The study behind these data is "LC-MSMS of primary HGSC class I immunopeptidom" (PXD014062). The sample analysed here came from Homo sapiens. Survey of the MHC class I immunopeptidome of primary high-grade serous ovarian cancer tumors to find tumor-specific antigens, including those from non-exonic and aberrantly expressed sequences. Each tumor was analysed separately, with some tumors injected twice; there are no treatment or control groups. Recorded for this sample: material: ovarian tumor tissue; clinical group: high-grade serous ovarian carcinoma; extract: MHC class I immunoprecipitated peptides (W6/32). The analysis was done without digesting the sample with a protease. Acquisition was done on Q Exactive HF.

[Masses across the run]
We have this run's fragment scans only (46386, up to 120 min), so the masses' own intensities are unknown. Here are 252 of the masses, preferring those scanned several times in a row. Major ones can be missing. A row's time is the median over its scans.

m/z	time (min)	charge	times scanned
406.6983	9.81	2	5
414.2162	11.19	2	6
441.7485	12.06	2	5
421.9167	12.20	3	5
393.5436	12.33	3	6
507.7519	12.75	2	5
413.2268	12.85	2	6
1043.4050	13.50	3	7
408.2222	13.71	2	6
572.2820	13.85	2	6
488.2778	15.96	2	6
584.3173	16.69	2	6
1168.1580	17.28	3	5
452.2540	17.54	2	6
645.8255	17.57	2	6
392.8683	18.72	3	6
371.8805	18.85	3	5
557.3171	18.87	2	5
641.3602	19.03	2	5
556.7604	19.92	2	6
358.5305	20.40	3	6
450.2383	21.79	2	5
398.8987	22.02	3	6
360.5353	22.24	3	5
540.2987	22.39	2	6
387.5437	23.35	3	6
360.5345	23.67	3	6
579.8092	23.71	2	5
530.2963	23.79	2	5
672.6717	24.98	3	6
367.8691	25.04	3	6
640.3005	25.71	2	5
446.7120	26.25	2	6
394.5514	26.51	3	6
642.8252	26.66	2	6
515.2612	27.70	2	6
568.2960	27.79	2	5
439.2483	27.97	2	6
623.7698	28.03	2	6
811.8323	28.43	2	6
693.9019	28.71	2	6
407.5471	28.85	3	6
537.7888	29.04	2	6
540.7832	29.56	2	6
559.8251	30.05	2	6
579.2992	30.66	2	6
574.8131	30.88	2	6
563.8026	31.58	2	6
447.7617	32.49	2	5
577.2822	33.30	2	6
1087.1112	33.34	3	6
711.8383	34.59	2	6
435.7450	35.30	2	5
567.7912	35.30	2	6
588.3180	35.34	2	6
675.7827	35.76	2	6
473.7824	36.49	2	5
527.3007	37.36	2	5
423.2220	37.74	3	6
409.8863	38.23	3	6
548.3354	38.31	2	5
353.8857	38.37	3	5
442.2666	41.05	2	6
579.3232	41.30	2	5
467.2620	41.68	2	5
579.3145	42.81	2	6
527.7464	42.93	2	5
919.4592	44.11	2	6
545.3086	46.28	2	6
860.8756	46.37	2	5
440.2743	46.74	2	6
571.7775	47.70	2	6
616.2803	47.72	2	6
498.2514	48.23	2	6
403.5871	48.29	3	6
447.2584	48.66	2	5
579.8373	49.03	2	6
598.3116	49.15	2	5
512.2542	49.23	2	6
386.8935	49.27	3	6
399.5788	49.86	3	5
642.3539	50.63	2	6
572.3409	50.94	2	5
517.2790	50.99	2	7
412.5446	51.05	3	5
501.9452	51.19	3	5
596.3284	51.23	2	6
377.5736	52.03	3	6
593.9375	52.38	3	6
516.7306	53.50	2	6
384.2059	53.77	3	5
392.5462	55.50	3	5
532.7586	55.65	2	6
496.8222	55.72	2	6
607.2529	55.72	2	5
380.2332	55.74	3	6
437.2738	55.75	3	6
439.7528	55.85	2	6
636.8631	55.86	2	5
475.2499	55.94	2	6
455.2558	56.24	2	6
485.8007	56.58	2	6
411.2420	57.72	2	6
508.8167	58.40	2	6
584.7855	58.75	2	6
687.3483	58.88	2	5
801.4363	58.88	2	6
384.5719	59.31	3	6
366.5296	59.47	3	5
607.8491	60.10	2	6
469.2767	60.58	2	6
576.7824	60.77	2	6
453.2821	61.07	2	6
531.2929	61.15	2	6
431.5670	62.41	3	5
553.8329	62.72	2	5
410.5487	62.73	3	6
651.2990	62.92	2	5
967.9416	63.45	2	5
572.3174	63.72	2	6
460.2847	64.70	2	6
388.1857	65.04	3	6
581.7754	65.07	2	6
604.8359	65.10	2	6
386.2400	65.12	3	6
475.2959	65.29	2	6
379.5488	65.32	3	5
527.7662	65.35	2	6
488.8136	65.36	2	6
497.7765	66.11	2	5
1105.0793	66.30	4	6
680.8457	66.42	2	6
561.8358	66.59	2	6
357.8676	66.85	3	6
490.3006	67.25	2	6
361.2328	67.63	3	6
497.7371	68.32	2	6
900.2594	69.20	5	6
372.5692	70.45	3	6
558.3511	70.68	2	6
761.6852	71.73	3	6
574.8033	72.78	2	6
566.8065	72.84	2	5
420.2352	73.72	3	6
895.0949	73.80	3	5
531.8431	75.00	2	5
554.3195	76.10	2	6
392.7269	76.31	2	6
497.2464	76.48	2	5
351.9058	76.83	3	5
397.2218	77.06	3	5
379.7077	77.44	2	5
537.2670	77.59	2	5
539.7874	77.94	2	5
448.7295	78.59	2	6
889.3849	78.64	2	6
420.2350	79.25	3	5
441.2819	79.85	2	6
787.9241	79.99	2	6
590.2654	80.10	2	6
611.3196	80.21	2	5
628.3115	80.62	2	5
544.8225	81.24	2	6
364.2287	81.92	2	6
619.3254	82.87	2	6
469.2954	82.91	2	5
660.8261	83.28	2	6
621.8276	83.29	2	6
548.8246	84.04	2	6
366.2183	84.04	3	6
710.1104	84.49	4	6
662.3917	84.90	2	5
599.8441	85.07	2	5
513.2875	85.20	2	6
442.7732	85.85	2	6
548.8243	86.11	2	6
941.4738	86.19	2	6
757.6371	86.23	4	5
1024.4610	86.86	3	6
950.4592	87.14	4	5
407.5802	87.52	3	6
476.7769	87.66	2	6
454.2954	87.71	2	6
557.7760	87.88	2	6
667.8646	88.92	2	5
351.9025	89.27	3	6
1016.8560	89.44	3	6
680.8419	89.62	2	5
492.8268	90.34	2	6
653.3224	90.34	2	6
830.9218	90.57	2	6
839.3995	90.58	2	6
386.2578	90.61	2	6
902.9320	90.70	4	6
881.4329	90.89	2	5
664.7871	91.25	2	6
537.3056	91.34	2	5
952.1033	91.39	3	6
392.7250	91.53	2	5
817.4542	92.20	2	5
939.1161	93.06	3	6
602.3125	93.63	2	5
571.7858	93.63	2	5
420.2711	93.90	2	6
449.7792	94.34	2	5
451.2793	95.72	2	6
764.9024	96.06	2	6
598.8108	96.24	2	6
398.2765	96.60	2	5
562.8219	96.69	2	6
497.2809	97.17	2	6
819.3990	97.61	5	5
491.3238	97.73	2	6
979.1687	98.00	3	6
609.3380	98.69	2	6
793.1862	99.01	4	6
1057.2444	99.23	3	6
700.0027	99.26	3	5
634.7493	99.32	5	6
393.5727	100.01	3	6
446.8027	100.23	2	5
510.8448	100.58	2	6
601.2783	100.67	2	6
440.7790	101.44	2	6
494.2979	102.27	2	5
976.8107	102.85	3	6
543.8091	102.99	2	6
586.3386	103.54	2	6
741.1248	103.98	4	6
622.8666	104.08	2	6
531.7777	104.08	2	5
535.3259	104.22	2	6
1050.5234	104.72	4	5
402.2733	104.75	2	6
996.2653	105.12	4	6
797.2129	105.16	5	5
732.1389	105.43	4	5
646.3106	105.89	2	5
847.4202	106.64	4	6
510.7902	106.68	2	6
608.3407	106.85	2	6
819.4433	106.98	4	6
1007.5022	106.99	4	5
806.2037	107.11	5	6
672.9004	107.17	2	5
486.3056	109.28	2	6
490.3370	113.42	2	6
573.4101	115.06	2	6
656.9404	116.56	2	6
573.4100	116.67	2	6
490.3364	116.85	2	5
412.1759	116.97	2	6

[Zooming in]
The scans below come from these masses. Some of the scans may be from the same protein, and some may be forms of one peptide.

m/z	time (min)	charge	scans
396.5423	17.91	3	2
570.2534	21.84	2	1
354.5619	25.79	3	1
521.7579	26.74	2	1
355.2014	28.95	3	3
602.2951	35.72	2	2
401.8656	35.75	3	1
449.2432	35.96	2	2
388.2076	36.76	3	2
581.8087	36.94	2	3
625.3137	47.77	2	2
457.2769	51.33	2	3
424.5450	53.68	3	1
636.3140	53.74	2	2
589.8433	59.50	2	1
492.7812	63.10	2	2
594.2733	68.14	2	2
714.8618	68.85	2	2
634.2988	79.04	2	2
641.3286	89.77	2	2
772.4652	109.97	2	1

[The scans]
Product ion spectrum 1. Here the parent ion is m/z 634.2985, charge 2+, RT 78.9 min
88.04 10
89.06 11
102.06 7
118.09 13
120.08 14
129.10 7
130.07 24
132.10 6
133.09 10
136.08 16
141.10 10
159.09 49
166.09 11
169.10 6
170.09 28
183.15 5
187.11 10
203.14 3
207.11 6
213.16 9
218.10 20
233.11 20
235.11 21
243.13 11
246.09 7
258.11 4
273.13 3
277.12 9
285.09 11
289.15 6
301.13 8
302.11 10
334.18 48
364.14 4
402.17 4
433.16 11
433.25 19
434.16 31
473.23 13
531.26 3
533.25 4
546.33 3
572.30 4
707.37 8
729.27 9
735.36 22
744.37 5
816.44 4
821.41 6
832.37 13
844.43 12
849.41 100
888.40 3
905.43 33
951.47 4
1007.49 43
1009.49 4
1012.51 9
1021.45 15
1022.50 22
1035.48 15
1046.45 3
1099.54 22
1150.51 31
Marked peaks: 118.09: y1 | 233.11: y2 | 951.47: y7 | 1022.50: y8 | 246.09: b2 | 473.23: b4 | 572.30: b5 | 735.36: b6 | 849.41: b7 | 1035.48: b8 | 1150.51: b9 | 832.37: b7-NH3 | 218.10: a2 | 707.37: a6 | 821.41: a7 | 1007.49: a8 | 88.04: D immonium | 136.08: Y immonium | 159.09: W immonium
Peptide: NMARVYNWDV
Certainty: 99%
Not ruled out: none
Source protein: Prefoldin subunit 3 (VBP1, P61758)

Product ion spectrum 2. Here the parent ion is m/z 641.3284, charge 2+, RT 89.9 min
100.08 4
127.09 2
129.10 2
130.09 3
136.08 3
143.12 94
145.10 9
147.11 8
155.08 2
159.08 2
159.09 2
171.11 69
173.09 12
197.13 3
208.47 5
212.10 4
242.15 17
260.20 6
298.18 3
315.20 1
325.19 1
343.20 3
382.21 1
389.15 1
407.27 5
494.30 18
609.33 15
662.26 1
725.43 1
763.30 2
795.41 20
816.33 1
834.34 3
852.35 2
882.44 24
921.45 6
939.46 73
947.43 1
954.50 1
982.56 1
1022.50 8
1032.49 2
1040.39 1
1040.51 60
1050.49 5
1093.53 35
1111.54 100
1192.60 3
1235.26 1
Marked peaks: 147.11: y1 | 260.20: y2 | 407.27: y3 | 494.30: y4 | 609.33: y5 | 795.41: y6 | 882.44: y7 | 939.46: y8 | 1040.51: y9 | 1111.54: y10 | 171.11: b2 | 242.15: b3 | 343.20: b4 | 129.10: y1-H2O | 130.09: y1-NH3 | 921.45: y8-H2O | 1022.50: y9-H2O | 1093.53: y10-H2O | 1192.60: y11-H2O | 325.19: b4-H2O | 382.21: b5-H2O | 143.12: a2 | 315.20: a4 | 145.10: int(AT-CO) | 155.08: int(AT-H2O) | 159.08: int(TG) | 173.09: int(AT) | 389.15: int(SWD) | 159.09: W immonium
Peptide: AVATGSWDSFLK
Certainty: 99%
Not ruled out: none
Source protein: Guanine nucleotide-binding protein G(I)/G(S)/G(T) subunit beta-2 (GNB2, P62879) (or a close relative)

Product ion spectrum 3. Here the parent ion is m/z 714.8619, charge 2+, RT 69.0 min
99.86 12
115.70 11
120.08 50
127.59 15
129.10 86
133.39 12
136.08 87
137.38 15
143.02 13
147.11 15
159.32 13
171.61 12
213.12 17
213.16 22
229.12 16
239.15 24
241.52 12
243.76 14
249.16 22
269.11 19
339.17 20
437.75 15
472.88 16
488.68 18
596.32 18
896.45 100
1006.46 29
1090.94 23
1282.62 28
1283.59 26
Marked peaks: 147.11: y1 | 896.45: y7 | 1006.46: b8 | 1282.62: b10 | 129.10: y1-H2O | 1283.59: y10-NH3 | 239.15: b2-H2O | 120.08: F immonium | 136.08: Y immonium
Peptide: KQFEPNDFYLK
Certainty: 90%
Not ruled out: none
Source protein: Activity-dependent neuroprotector homeobox protein (ADNP, Q9H2P0)

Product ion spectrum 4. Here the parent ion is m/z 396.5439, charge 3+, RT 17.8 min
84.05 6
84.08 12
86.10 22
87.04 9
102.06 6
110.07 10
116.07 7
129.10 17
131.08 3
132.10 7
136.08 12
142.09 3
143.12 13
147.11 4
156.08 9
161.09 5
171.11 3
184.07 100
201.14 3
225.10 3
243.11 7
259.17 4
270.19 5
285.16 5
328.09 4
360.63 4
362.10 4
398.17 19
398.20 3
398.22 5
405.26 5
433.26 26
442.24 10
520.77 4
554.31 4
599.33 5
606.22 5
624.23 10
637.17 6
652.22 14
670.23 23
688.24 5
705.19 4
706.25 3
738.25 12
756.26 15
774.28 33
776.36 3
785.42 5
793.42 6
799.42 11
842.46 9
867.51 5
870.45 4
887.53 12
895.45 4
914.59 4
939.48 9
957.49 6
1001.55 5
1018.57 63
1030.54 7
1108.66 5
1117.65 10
Marked peaks: 156.08: y1 | 243.11: y2 | 442.24: y4 | 270.19: b2 | 433.26: b3 | 225.10: y2-H2O | 599.33: b5-H2O | 799.42: b7-H2O | 405.26: a3 | 84.05: E-H2O immonium | 84.08: K-NH3 immonium | 86.10: L/I immonium | 102.06: E immonium | 110.07: H immonium | 136.08: Y immonium
Peptide: RLYPSEAKSH
Certainty: 99%
Not ruled out: none
Source protein: NGFI-A-binding protein 1 (NAB1, Q13506)

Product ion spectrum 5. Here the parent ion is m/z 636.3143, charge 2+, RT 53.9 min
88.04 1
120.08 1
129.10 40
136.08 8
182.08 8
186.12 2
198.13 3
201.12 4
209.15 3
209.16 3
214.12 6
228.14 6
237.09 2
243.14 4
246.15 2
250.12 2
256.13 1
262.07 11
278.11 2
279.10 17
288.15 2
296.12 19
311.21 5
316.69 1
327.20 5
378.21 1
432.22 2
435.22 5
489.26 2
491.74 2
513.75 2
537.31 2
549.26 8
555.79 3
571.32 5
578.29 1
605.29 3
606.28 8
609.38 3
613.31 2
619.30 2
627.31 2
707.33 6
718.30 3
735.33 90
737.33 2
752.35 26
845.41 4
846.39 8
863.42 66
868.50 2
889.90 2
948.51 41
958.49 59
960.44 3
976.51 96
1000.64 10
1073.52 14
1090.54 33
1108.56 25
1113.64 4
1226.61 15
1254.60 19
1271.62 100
Marked peaks: 182.08: y1 | 296.12: y2 | 537.31: y4 | 288.15: b2 | 435.22: b3 | 549.26: b4 | 606.28: b5 | 735.33: b6 | 863.42: b7 | 432.22: b7++ | 976.51: b8 | 278.11: y2-H2O | 279.10: y2-NH3 | 718.30: b6-NH3 | 845.41: b7-H2O | 846.39: b7-NH3 | 958.49: b8-H2O | 1073.52: b9-NH3 | 707.33: a6 | 948.51: a8 | 627.31: parent-H2O++ | 1271.62: parent | 228.14: int(IN) | 120.08: F immonium | 136.08: Y immonium
Peptide: RMFNGEKINY
Certainty: 99%
Not ruled out: none
Source protein: Glucose-6-phosphate isomerase (GPI, P06744)

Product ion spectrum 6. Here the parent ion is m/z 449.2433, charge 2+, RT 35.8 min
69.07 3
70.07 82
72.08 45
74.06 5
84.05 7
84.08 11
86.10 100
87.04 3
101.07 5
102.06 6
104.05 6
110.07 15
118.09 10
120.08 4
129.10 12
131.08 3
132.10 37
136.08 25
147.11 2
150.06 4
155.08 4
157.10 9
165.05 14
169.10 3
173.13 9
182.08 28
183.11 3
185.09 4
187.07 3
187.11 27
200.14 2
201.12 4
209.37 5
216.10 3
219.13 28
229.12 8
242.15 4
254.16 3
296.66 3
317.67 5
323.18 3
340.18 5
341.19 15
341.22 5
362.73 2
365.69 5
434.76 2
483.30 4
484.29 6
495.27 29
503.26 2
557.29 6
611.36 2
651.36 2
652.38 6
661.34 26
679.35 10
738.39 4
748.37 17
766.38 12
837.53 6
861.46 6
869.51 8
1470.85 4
Marked peaks: 132.10: y1 | 219.13: y2 | 557.29: y6 | 185.09: b2 | 341.19: b3 | 495.27: b5 | 296.66: b6++ | 679.35: b7 | 340.18: b7++ | 766.38: b8 | 201.12: y2-H2O | 323.18: b3-H2O | 661.34: b7-H2O | 748.37: b8-H2O | 157.10: a2 | 651.36: a7 | 738.39: a8 | 155.08: int(PG) | 254.16: int(PR) | 70.07: P immonium | 86.10: L/I immonium
Peptide: SPRPGPSSL
Certainty: 99%
Not ruled out: none
Source protein: 3'-5' exoribonuclease HELZ2 (HELZ2, Q9BYK8)

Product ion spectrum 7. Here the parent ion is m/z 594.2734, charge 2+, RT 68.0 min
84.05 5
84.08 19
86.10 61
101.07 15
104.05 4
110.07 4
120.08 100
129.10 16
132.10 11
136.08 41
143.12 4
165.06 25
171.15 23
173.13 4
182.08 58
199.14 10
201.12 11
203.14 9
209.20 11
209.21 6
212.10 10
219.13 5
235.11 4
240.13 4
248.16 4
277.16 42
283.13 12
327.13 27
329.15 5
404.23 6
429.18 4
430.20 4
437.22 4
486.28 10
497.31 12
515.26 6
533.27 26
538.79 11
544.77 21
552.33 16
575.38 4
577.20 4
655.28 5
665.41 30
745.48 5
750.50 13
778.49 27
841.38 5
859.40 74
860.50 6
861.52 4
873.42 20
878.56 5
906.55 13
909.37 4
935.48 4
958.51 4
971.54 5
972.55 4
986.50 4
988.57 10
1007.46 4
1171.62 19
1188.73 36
Marked peaks: 182.08: y1 | 329.15: y2 | 655.28: y5 | 404.23: b3 | 533.27: b4 | 859.40: b7 | 430.20: b7++ | 240.13: b2-NH3 | 515.26: b4-H2O | 841.38: b7-H2O | 327.13: int(PND) | 84.05: E-H2O immonium | 84.08: K-NH3 immonium | 101.07: Q immonium | 120.08: F immonium | 136.08: Y immonium
Peptide: KQFEPNDFY
Certainty: 99%
Not ruled out: none
Source protein: Activity-dependent neuroprotector homeobox protein (ADNP, Q9H2P0)

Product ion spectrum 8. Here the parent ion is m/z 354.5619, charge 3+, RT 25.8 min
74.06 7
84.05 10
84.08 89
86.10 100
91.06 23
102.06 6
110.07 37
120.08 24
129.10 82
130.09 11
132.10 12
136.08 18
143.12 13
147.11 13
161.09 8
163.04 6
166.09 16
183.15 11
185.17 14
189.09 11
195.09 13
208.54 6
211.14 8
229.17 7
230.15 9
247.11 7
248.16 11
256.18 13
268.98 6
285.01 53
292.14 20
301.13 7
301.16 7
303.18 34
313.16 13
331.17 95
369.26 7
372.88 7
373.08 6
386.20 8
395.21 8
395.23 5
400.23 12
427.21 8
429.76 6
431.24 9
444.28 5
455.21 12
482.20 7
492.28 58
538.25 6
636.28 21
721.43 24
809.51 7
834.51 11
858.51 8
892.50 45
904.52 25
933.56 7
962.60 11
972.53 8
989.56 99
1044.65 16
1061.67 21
Marked peaks: 147.11: y1 | 74.06: y1++ | 248.16: y2 | 395.23: y3 | 492.28: y4 | 721.43: y6 | 834.51: y7 | 129.10: y1-H2O | 130.09: y1-NH3 | 230.15: y2-H2O | 211.14: b2-NH3 | 1061.67: parent | 84.08: K-NH3 immonium | 86.10: L/I immonium | 120.08: F immonium
Peptide: KVITKPFTK
Certainty: 99%
Not ruled out: none
Source protein: Sodium-dependent phosphate transport protein 2B (SLC34A2, O95436)

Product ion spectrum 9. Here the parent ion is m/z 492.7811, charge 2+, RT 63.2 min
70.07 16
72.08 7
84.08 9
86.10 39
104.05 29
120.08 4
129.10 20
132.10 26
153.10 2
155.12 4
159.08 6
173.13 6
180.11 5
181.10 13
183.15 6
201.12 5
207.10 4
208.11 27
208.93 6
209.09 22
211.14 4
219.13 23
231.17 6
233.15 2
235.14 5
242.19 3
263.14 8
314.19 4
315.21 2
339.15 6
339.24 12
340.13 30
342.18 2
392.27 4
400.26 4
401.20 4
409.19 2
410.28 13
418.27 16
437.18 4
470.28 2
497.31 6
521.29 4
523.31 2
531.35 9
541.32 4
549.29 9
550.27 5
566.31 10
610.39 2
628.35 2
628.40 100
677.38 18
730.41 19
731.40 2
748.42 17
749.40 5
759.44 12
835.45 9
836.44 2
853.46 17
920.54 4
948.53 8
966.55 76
Marked peaks: 132.10: y1 | 219.13: y2 | 418.27: y4 | 531.35: y5 | 628.40: y6 | 759.44: y7 | 853.46: b8 | 201.12: y2-H2O | 400.26: y4-H2O | 610.39: y6-H2O | 208.11: b2-H2O | 209.09: b2-NH3 | 339.15: b3-H2O | 340.13: b3-NH3 | 437.18: b4-NH3 | 549.29: b5-H2O | 550.27: b5-NH3 | 677.38: b6-H2O | 748.42: b7-H2O | 749.40: b7-NH3 | 835.45: b8-H2O | 836.44: b8-NH3 | 159.08: int(AS) | 183.15: int(PL-CO) | 211.14: int(PL) | 242.19: int(LK) | 339.24: int(PLK) | 342.18: int(MPL) | 410.28: int(PLKA) | 470.28: int(MPLK) | 497.31: int(PLKAS) | 70.07: P immonium | 84.08: K-NH3 immonium | 86.10: L/I immonium | 104.05: M immonium
Peptide: QPMPLKASL
Certainty: 99%
Not ruled out: none
Source protein: Transmembrane emp24 domain-containing protein 5 (TMED5, Q9Y3A6)

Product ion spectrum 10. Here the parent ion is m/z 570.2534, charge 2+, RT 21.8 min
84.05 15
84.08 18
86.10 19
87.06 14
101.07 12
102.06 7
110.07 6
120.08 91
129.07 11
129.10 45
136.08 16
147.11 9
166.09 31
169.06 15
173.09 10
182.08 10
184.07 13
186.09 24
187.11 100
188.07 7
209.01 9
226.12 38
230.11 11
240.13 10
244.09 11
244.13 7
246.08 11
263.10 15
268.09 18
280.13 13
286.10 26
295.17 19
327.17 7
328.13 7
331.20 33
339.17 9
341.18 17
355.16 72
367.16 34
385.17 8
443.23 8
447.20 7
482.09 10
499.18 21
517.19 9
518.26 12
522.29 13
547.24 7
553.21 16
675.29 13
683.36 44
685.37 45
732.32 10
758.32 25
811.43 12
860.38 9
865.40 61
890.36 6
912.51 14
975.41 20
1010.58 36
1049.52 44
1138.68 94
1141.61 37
Marked peaks: 166.09: y1 | 280.13: y2 | 186.09: b2 | 443.23: b4 | 732.32: b7 | 860.38: b8 | 263.10: y2-NH3 | 169.06: b2-NH3 | 84.05: E-H2O immonium | 84.08: K-NH3 immonium | 87.06: N immonium | 101.07: Q immonium | 102.06: E immonium | 120.08: F immonium
Peptide: GQKESSDQNF
Certainty: 99%
Not ruled out: none
Source protein: Ras-related protein Rab-3A (RAB3A, P20336)

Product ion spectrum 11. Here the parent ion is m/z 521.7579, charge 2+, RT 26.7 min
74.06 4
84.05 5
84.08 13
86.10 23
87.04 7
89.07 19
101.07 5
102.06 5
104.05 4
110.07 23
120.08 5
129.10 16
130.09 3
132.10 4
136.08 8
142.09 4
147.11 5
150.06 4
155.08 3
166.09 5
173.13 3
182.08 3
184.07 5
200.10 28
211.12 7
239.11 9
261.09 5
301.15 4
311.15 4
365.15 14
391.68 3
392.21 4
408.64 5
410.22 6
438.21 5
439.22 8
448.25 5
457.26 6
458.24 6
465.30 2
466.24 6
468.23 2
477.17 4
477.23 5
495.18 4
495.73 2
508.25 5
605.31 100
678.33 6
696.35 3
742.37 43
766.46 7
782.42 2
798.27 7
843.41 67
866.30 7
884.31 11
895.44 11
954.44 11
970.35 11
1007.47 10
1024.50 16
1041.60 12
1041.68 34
Marked peaks: 166.09: y1 | 508.25: y4 | 605.31: y5 | 742.37: y6 | 843.41: y7 | 200.10: b2 | 301.15: b3 | 438.21: b4 | 439.22: b8++ | 954.44: y8-NH3 | 477.23: y8-H2O++ | 410.22: a4 | 211.12: int(TH-CO) | 239.11: int(TH) | 74.06: T immonium | 84.05: Q-NH3 immonium | 101.07: Q immonium | 110.07: H immonium | 120.08: F immonium
Peptide: AQTHPRADF
Certainty: 99%
Not ruled out: none
Source protein: Stanniocalcin-1 (STC1, P52823)

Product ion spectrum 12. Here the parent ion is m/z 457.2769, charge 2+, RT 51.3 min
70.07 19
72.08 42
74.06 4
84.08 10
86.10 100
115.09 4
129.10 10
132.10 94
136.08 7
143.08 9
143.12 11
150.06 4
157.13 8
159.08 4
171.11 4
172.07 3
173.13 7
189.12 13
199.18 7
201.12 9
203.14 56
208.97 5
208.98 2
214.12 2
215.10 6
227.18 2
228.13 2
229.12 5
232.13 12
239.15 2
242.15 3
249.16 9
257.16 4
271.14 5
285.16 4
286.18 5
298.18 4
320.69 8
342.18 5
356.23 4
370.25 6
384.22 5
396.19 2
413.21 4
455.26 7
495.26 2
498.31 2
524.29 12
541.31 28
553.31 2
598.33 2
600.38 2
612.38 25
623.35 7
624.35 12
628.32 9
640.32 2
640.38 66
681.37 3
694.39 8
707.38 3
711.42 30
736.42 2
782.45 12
Marked peaks: 132.10: y1 | 203.14: y2 | 257.16: b2 | 370.25: b3 | 541.31: b5 | 640.38: b6 | 320.69: b6++ | 711.42: b7 | 782.45: b8 | 239.15: b2-H2O | 524.29: b5-NH3 | 623.35: b6-NH3 | 694.39: b7-NH3 | 612.38: a6 | 115.09: int(AA-CO) | 143.08: int(AA) | 143.12: int(IG-CO) | 171.11: int(IG) | 172.07: int(GN) | 214.12: int(NV) | 242.15: int(QI) | 271.14: int(GNV) | 285.16: int(IGN) | 342.18: int(GNVA) | 384.22: int(IGNV) | 413.21: int(QIGN) | 72.08: V immonium | 84.08: K-NH3 immonium | 86.10: L/I immonium
Peptide: KQIGNVAAL
Certainty: 99%
Not ruled out: none
Source protein: RNA-splicing ligase RtcB homolog (RTCB, Q9Y3I0)

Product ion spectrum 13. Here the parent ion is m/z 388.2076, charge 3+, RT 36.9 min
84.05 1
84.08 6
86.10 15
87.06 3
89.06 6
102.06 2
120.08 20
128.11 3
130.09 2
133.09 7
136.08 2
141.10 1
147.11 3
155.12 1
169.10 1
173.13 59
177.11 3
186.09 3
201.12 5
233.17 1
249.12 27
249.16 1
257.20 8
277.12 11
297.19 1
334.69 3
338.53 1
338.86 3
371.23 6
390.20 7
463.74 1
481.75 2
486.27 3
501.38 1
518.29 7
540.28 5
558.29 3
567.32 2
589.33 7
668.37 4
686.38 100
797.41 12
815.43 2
Marked peaks: 147.11: y1 | 390.20: y4 | 518.29: y5 | 589.33: y6 | 686.38: y7 | 815.43: y8 | 481.75: y9++ | 201.12: b2 | 130.09: y1-NH3 | 668.37: y7-H2O | 334.69: y7-H2O++ | 797.41: y8-H2O | 173.13: a2 | 141.10: int(PA-CO) | 169.10: int(PA) | 249.12: int(FE-CO) | 277.12: int(FE) | 297.19: int(PAK) | 540.28: int(PAKGGE) | 84.05: E-H2O immonium | 84.08: K-NH3 immonium | 86.10: L/I immonium | 102.06: E immonium | 120.08: F immonium
Peptide: SIFEPAKGGEK
Certainty: 99%
Not ruled out: none
Source protein: Double-stranded RNA-specific adenosine deaminase (ADAR, P55265)

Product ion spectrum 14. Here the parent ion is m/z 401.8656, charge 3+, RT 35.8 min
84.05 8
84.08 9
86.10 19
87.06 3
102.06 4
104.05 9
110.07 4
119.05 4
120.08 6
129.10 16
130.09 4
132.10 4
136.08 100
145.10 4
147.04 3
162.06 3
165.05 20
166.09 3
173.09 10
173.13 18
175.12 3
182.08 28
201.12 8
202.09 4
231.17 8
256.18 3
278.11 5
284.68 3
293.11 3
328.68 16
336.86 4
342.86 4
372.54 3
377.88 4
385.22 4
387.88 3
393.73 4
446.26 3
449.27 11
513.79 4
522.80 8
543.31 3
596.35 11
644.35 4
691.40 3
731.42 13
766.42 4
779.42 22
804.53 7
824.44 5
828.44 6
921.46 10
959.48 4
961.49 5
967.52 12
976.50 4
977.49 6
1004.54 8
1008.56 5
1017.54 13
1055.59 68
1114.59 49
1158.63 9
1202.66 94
Marked peaks: 182.08: y1 | 256.18: b2 | 644.35: b5 | 921.46: b7 | 84.05: E-H2O immonium | 84.08: K-NH3 immonium | 87.06: N immonium | 102.06: E immonium | 104.05: M immonium | 136.08: Y immonium
Peptide: RVKEMYNTY
Certainty: 99%
Not ruled out: none
Source protein: Protein phosphatase EYA2 (EYA2, O00167)

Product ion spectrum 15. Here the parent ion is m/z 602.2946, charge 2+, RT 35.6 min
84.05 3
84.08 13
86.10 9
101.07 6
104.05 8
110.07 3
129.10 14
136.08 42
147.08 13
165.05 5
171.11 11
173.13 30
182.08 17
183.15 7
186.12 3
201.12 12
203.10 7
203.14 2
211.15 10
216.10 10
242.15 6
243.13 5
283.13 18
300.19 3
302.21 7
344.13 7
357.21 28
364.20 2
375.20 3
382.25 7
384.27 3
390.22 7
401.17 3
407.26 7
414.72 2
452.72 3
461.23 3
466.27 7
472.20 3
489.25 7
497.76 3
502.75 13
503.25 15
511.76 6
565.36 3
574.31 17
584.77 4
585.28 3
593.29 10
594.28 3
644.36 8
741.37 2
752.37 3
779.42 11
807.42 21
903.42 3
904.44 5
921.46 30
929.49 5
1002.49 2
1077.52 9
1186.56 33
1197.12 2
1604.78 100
Same neutral mass as scan 14, in a different charge state and at about the same time. The peaks in common include scan 14's b5, b7 and y1.
Marked peaks: 182.08: y1 | 283.13: y2 | 384.27: b3 | 644.36: b5 | 807.42: b6 | 921.46: b7 | 461.23: b7++ | 511.76: b8++ | 904.44: b7-NH3 | 452.72: b7-NH3++ | 502.75: b8-H2O++ | 503.25: b8-NH3++ | 779.42: a6 | 593.29: parent-H2O++ | 357.21: int(VKE) | 84.05: E-H2O immonium | 84.08: K-NH3 immonium | 104.05: M immonium | 136.08: Y immonium
Peptide: RVKEMYNTY
Certainty: 99%
Not ruled out: none
Source protein: Protein phosphatase EYA2 (EYA2, O00167)

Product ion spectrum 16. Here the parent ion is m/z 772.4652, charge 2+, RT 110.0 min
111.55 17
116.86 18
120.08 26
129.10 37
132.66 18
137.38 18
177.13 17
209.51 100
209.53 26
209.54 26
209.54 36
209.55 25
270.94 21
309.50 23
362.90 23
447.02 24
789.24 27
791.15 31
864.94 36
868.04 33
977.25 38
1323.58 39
Marked peaks: -
Peptide: not identified

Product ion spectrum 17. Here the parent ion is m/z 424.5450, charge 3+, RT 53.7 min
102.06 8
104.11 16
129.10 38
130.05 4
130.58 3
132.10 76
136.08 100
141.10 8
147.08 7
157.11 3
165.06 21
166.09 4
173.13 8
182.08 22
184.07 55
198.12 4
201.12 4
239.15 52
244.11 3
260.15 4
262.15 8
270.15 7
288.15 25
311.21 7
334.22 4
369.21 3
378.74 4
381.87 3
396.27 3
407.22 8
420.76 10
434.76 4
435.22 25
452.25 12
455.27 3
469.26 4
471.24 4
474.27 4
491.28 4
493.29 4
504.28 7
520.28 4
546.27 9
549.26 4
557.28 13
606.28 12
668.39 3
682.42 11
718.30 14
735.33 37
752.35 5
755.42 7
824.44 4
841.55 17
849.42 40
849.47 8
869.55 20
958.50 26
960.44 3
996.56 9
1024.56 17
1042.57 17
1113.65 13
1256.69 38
The same neutral mass as scan 5, in a different charge state and at about the same time. The peaks in common include that scan's b2, b3, b4, b5, b6 and y1.
Marked peaks: 182.08: y1 | 288.15: b2 | 435.22: b3 | 549.26: b4 | 606.28: b5 | 735.33: b6 | 520.28: y4-NH3 | 718.30: b6-NH3 | 958.50: b8-H2O | 260.15: a2 | 407.22: a3 | 102.06: E immonium | 136.08: Y immonium
Peptide: RMFNGEKINY
Certainty: 99%
Not ruled out: none
Source protein: Glucose-6-phosphate isomerase (GPI, P06744)

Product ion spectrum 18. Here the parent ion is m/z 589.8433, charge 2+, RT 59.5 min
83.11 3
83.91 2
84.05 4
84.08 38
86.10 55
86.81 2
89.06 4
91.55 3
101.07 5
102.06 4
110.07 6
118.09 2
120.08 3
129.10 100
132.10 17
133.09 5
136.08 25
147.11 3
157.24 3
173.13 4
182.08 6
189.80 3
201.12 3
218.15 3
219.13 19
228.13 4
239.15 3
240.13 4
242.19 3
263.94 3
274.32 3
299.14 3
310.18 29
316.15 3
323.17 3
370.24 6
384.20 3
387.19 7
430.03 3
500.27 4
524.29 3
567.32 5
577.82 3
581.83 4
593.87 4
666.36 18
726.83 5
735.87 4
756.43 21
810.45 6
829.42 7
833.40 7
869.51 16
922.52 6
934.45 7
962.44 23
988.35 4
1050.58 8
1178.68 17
Marked peaks: 182.08: y1 | 310.18: y2 | 922.52: y8 | 1050.58: y9 | 370.24: b3 | 756.43: b7 | 869.51: b8 | 239.15: b2-H2O | 240.13: b2-NH3 | 1178.68: parent | 316.15: int(SDL) | 387.19: int(IASD) | 84.05: Q-NH3 immonium | 84.08: K-NH3 immonium | 86.10: L/I immonium | 101.07: Q immonium | 136.08: Y immonium
Peptide: KQIASDLIKY
Certainty: 99%
Not ruled out: none
Source protein: Zinc finger protein 234 (ZNF234, Q14588)

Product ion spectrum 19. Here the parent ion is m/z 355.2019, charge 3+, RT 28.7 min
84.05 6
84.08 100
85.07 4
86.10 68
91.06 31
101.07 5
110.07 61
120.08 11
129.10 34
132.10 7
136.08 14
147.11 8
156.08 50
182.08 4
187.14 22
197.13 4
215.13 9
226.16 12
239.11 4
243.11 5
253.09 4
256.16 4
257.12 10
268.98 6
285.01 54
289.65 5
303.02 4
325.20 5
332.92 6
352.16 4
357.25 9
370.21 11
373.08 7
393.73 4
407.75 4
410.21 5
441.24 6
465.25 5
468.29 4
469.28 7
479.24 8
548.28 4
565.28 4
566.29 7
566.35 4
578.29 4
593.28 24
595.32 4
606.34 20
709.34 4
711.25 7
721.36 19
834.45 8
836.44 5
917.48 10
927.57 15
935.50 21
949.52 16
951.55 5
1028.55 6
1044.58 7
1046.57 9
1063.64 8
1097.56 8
Marked peaks: 156.08: y1 | 257.12: y2 | 370.21: y3 | 469.28: y4 | 606.34: y5 | 721.36: y6 | 834.45: y7 | 935.50: y8 | 595.32: b5 | 239.11: y2-H2O | 917.48: y8-H2O | 441.24: b4-NH3 | 578.29: b5-NH3 | 289.65: b5-NH3++ | 352.16: int(DHV) | 465.25: int(LDHV) | 84.08: K-NH3 immonium | 86.10: L/I immonium | 110.07: H immonium
Peptide: KTLDHVLTH
Certainty: 99%
Not ruled out: none
Source protein: Tubulin-specific chaperone D (TBCD, Q9BTW9)

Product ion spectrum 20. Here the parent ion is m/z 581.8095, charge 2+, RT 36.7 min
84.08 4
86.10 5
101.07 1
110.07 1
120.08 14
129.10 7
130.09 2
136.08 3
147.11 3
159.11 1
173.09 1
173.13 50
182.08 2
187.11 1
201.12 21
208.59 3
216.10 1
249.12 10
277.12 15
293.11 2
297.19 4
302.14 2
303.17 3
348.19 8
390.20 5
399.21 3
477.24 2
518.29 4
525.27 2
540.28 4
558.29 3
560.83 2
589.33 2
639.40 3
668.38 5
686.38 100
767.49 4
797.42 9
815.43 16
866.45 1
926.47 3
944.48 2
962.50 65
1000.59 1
The same neutral mass as scan 13, in a different charge state and at about the same time. The peaks in common include scan 13's b2, y1, y4, y5, y6, y7 and y8.
Marked peaks: 147.11: y1 | 390.20: y4 | 518.29: y5 | 589.33: y6 | 686.38: y7 | 815.43: y8 | 962.50: y9 | 201.12: b2 | 348.19: b3 | 477.24: b4 | 129.10: y1-H2O | 130.09: y1-NH3 | 668.38: y7-H2O | 797.42: y8-H2O | 399.21: y8-H2O++ | 944.48: y9-H2O | 173.13: a2 | 249.12: int(FE-CO) | 277.12: int(FE) | 297.19: int(PAK) | 540.28: int(PAKGGE) | 84.08: K-NH3 immonium | 86.10: L/I immonium | 120.08: F immonium
Peptide: SIFEPAKGGEK
Certainty: 99%
Not ruled out: none
Source protein: Double-stranded RNA-specific adenosine deaminase (ADAR, P55265)

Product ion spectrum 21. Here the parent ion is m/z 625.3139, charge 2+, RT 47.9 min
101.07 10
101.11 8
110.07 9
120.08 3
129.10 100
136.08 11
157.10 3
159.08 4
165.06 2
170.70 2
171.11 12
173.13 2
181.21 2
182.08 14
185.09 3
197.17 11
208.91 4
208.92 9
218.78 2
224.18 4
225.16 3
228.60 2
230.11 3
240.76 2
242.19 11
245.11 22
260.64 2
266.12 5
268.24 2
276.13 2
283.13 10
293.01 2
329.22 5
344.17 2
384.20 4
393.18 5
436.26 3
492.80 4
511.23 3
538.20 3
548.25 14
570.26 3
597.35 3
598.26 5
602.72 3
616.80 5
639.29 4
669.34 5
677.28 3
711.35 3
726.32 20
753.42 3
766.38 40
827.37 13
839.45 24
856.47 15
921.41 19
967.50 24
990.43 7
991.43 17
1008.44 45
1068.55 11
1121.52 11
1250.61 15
Marked peaks: 182.08: y1 | 283.13: y2 | 548.25: y4 | 677.28: y5 | 921.41: y7 | 1008.44: y8 | 1121.52: y9 | 242.19: b2 | 329.22: b3 | 839.45: b7 | 967.50: b8 | 1068.55: b9 | 393.18: y3-H2O | 990.43: y8-H2O | 224.18: b2-H2O | 225.16: b2-NH3 | 101.11: a1 | 616.80: parent-NH3++ | 157.10: int(SP-CO) | 185.09: int(SP) | 230.11: int(QT) | 266.12: int(HQ) | 511.23: int(PFEH) | 639.29: int(PFEHQ) | 101.07: Q immonium | 110.07: H immonium | 120.08: F immonium | 136.08: Y immonium
Peptide: KISPFEHQTY
Certainty: 99%
Not ruled out: none
Source protein: Mitogen-activated protein kinase 1 (MAPK1, P28482) (or a close relative)

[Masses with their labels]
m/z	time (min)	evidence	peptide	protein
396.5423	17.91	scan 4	RLYPSEAKSH	NAB1
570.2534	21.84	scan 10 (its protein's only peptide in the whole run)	GQKESSDQNF	RAB3A (rests on one peptide)
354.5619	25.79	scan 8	KVITKPFTK	SLC34A2
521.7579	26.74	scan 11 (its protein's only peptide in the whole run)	AQTHPRADF	STC1 (rests on one peptide)
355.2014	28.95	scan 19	KTLDHVLTH	TBCD
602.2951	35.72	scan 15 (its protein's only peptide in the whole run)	RVKEMYNTY	EYA2 (rests on one peptide)
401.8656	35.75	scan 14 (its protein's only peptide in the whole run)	RVKEMYNTY	EYA2 (rests on one peptide)
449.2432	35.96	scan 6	SPRPGPSSL	HELZ2
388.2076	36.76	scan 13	SIFEPAKGGEK	ADAR
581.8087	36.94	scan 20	SIFEPAKGGEK	ADAR
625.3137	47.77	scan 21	KISPFEHQTY	MAPK1 (or a close relative)
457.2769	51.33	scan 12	KQIGNVAAL	RTCB
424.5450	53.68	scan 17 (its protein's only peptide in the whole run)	RMFNGEKINY	GPI (rests on one peptide)
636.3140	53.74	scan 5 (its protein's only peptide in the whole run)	RMFNGEKINY	GPI (rests on one peptide)
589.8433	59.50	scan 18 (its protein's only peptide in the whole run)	KQIASDLIKY	ZNF234 (rests on one peptide)
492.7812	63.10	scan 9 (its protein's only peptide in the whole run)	QPMPLKASL	TMED5 (rests on one peptide)
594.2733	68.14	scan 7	KQFEPNDFY	ADNP
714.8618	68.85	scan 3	KQFEPNDFYLK	ADNP
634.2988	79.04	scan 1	NMARVYNWDV	VBP1
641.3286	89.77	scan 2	AVATGSWDSFLK	GNB2 (or a close relative)
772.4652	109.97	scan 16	no label	-

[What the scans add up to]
- Scans 3 and 7: 2 peptides of Activity-dependent neuroprotector homeobox protein (ADNP, Q9H2P0). These scans cover residues 39-49 of its 1102 residues.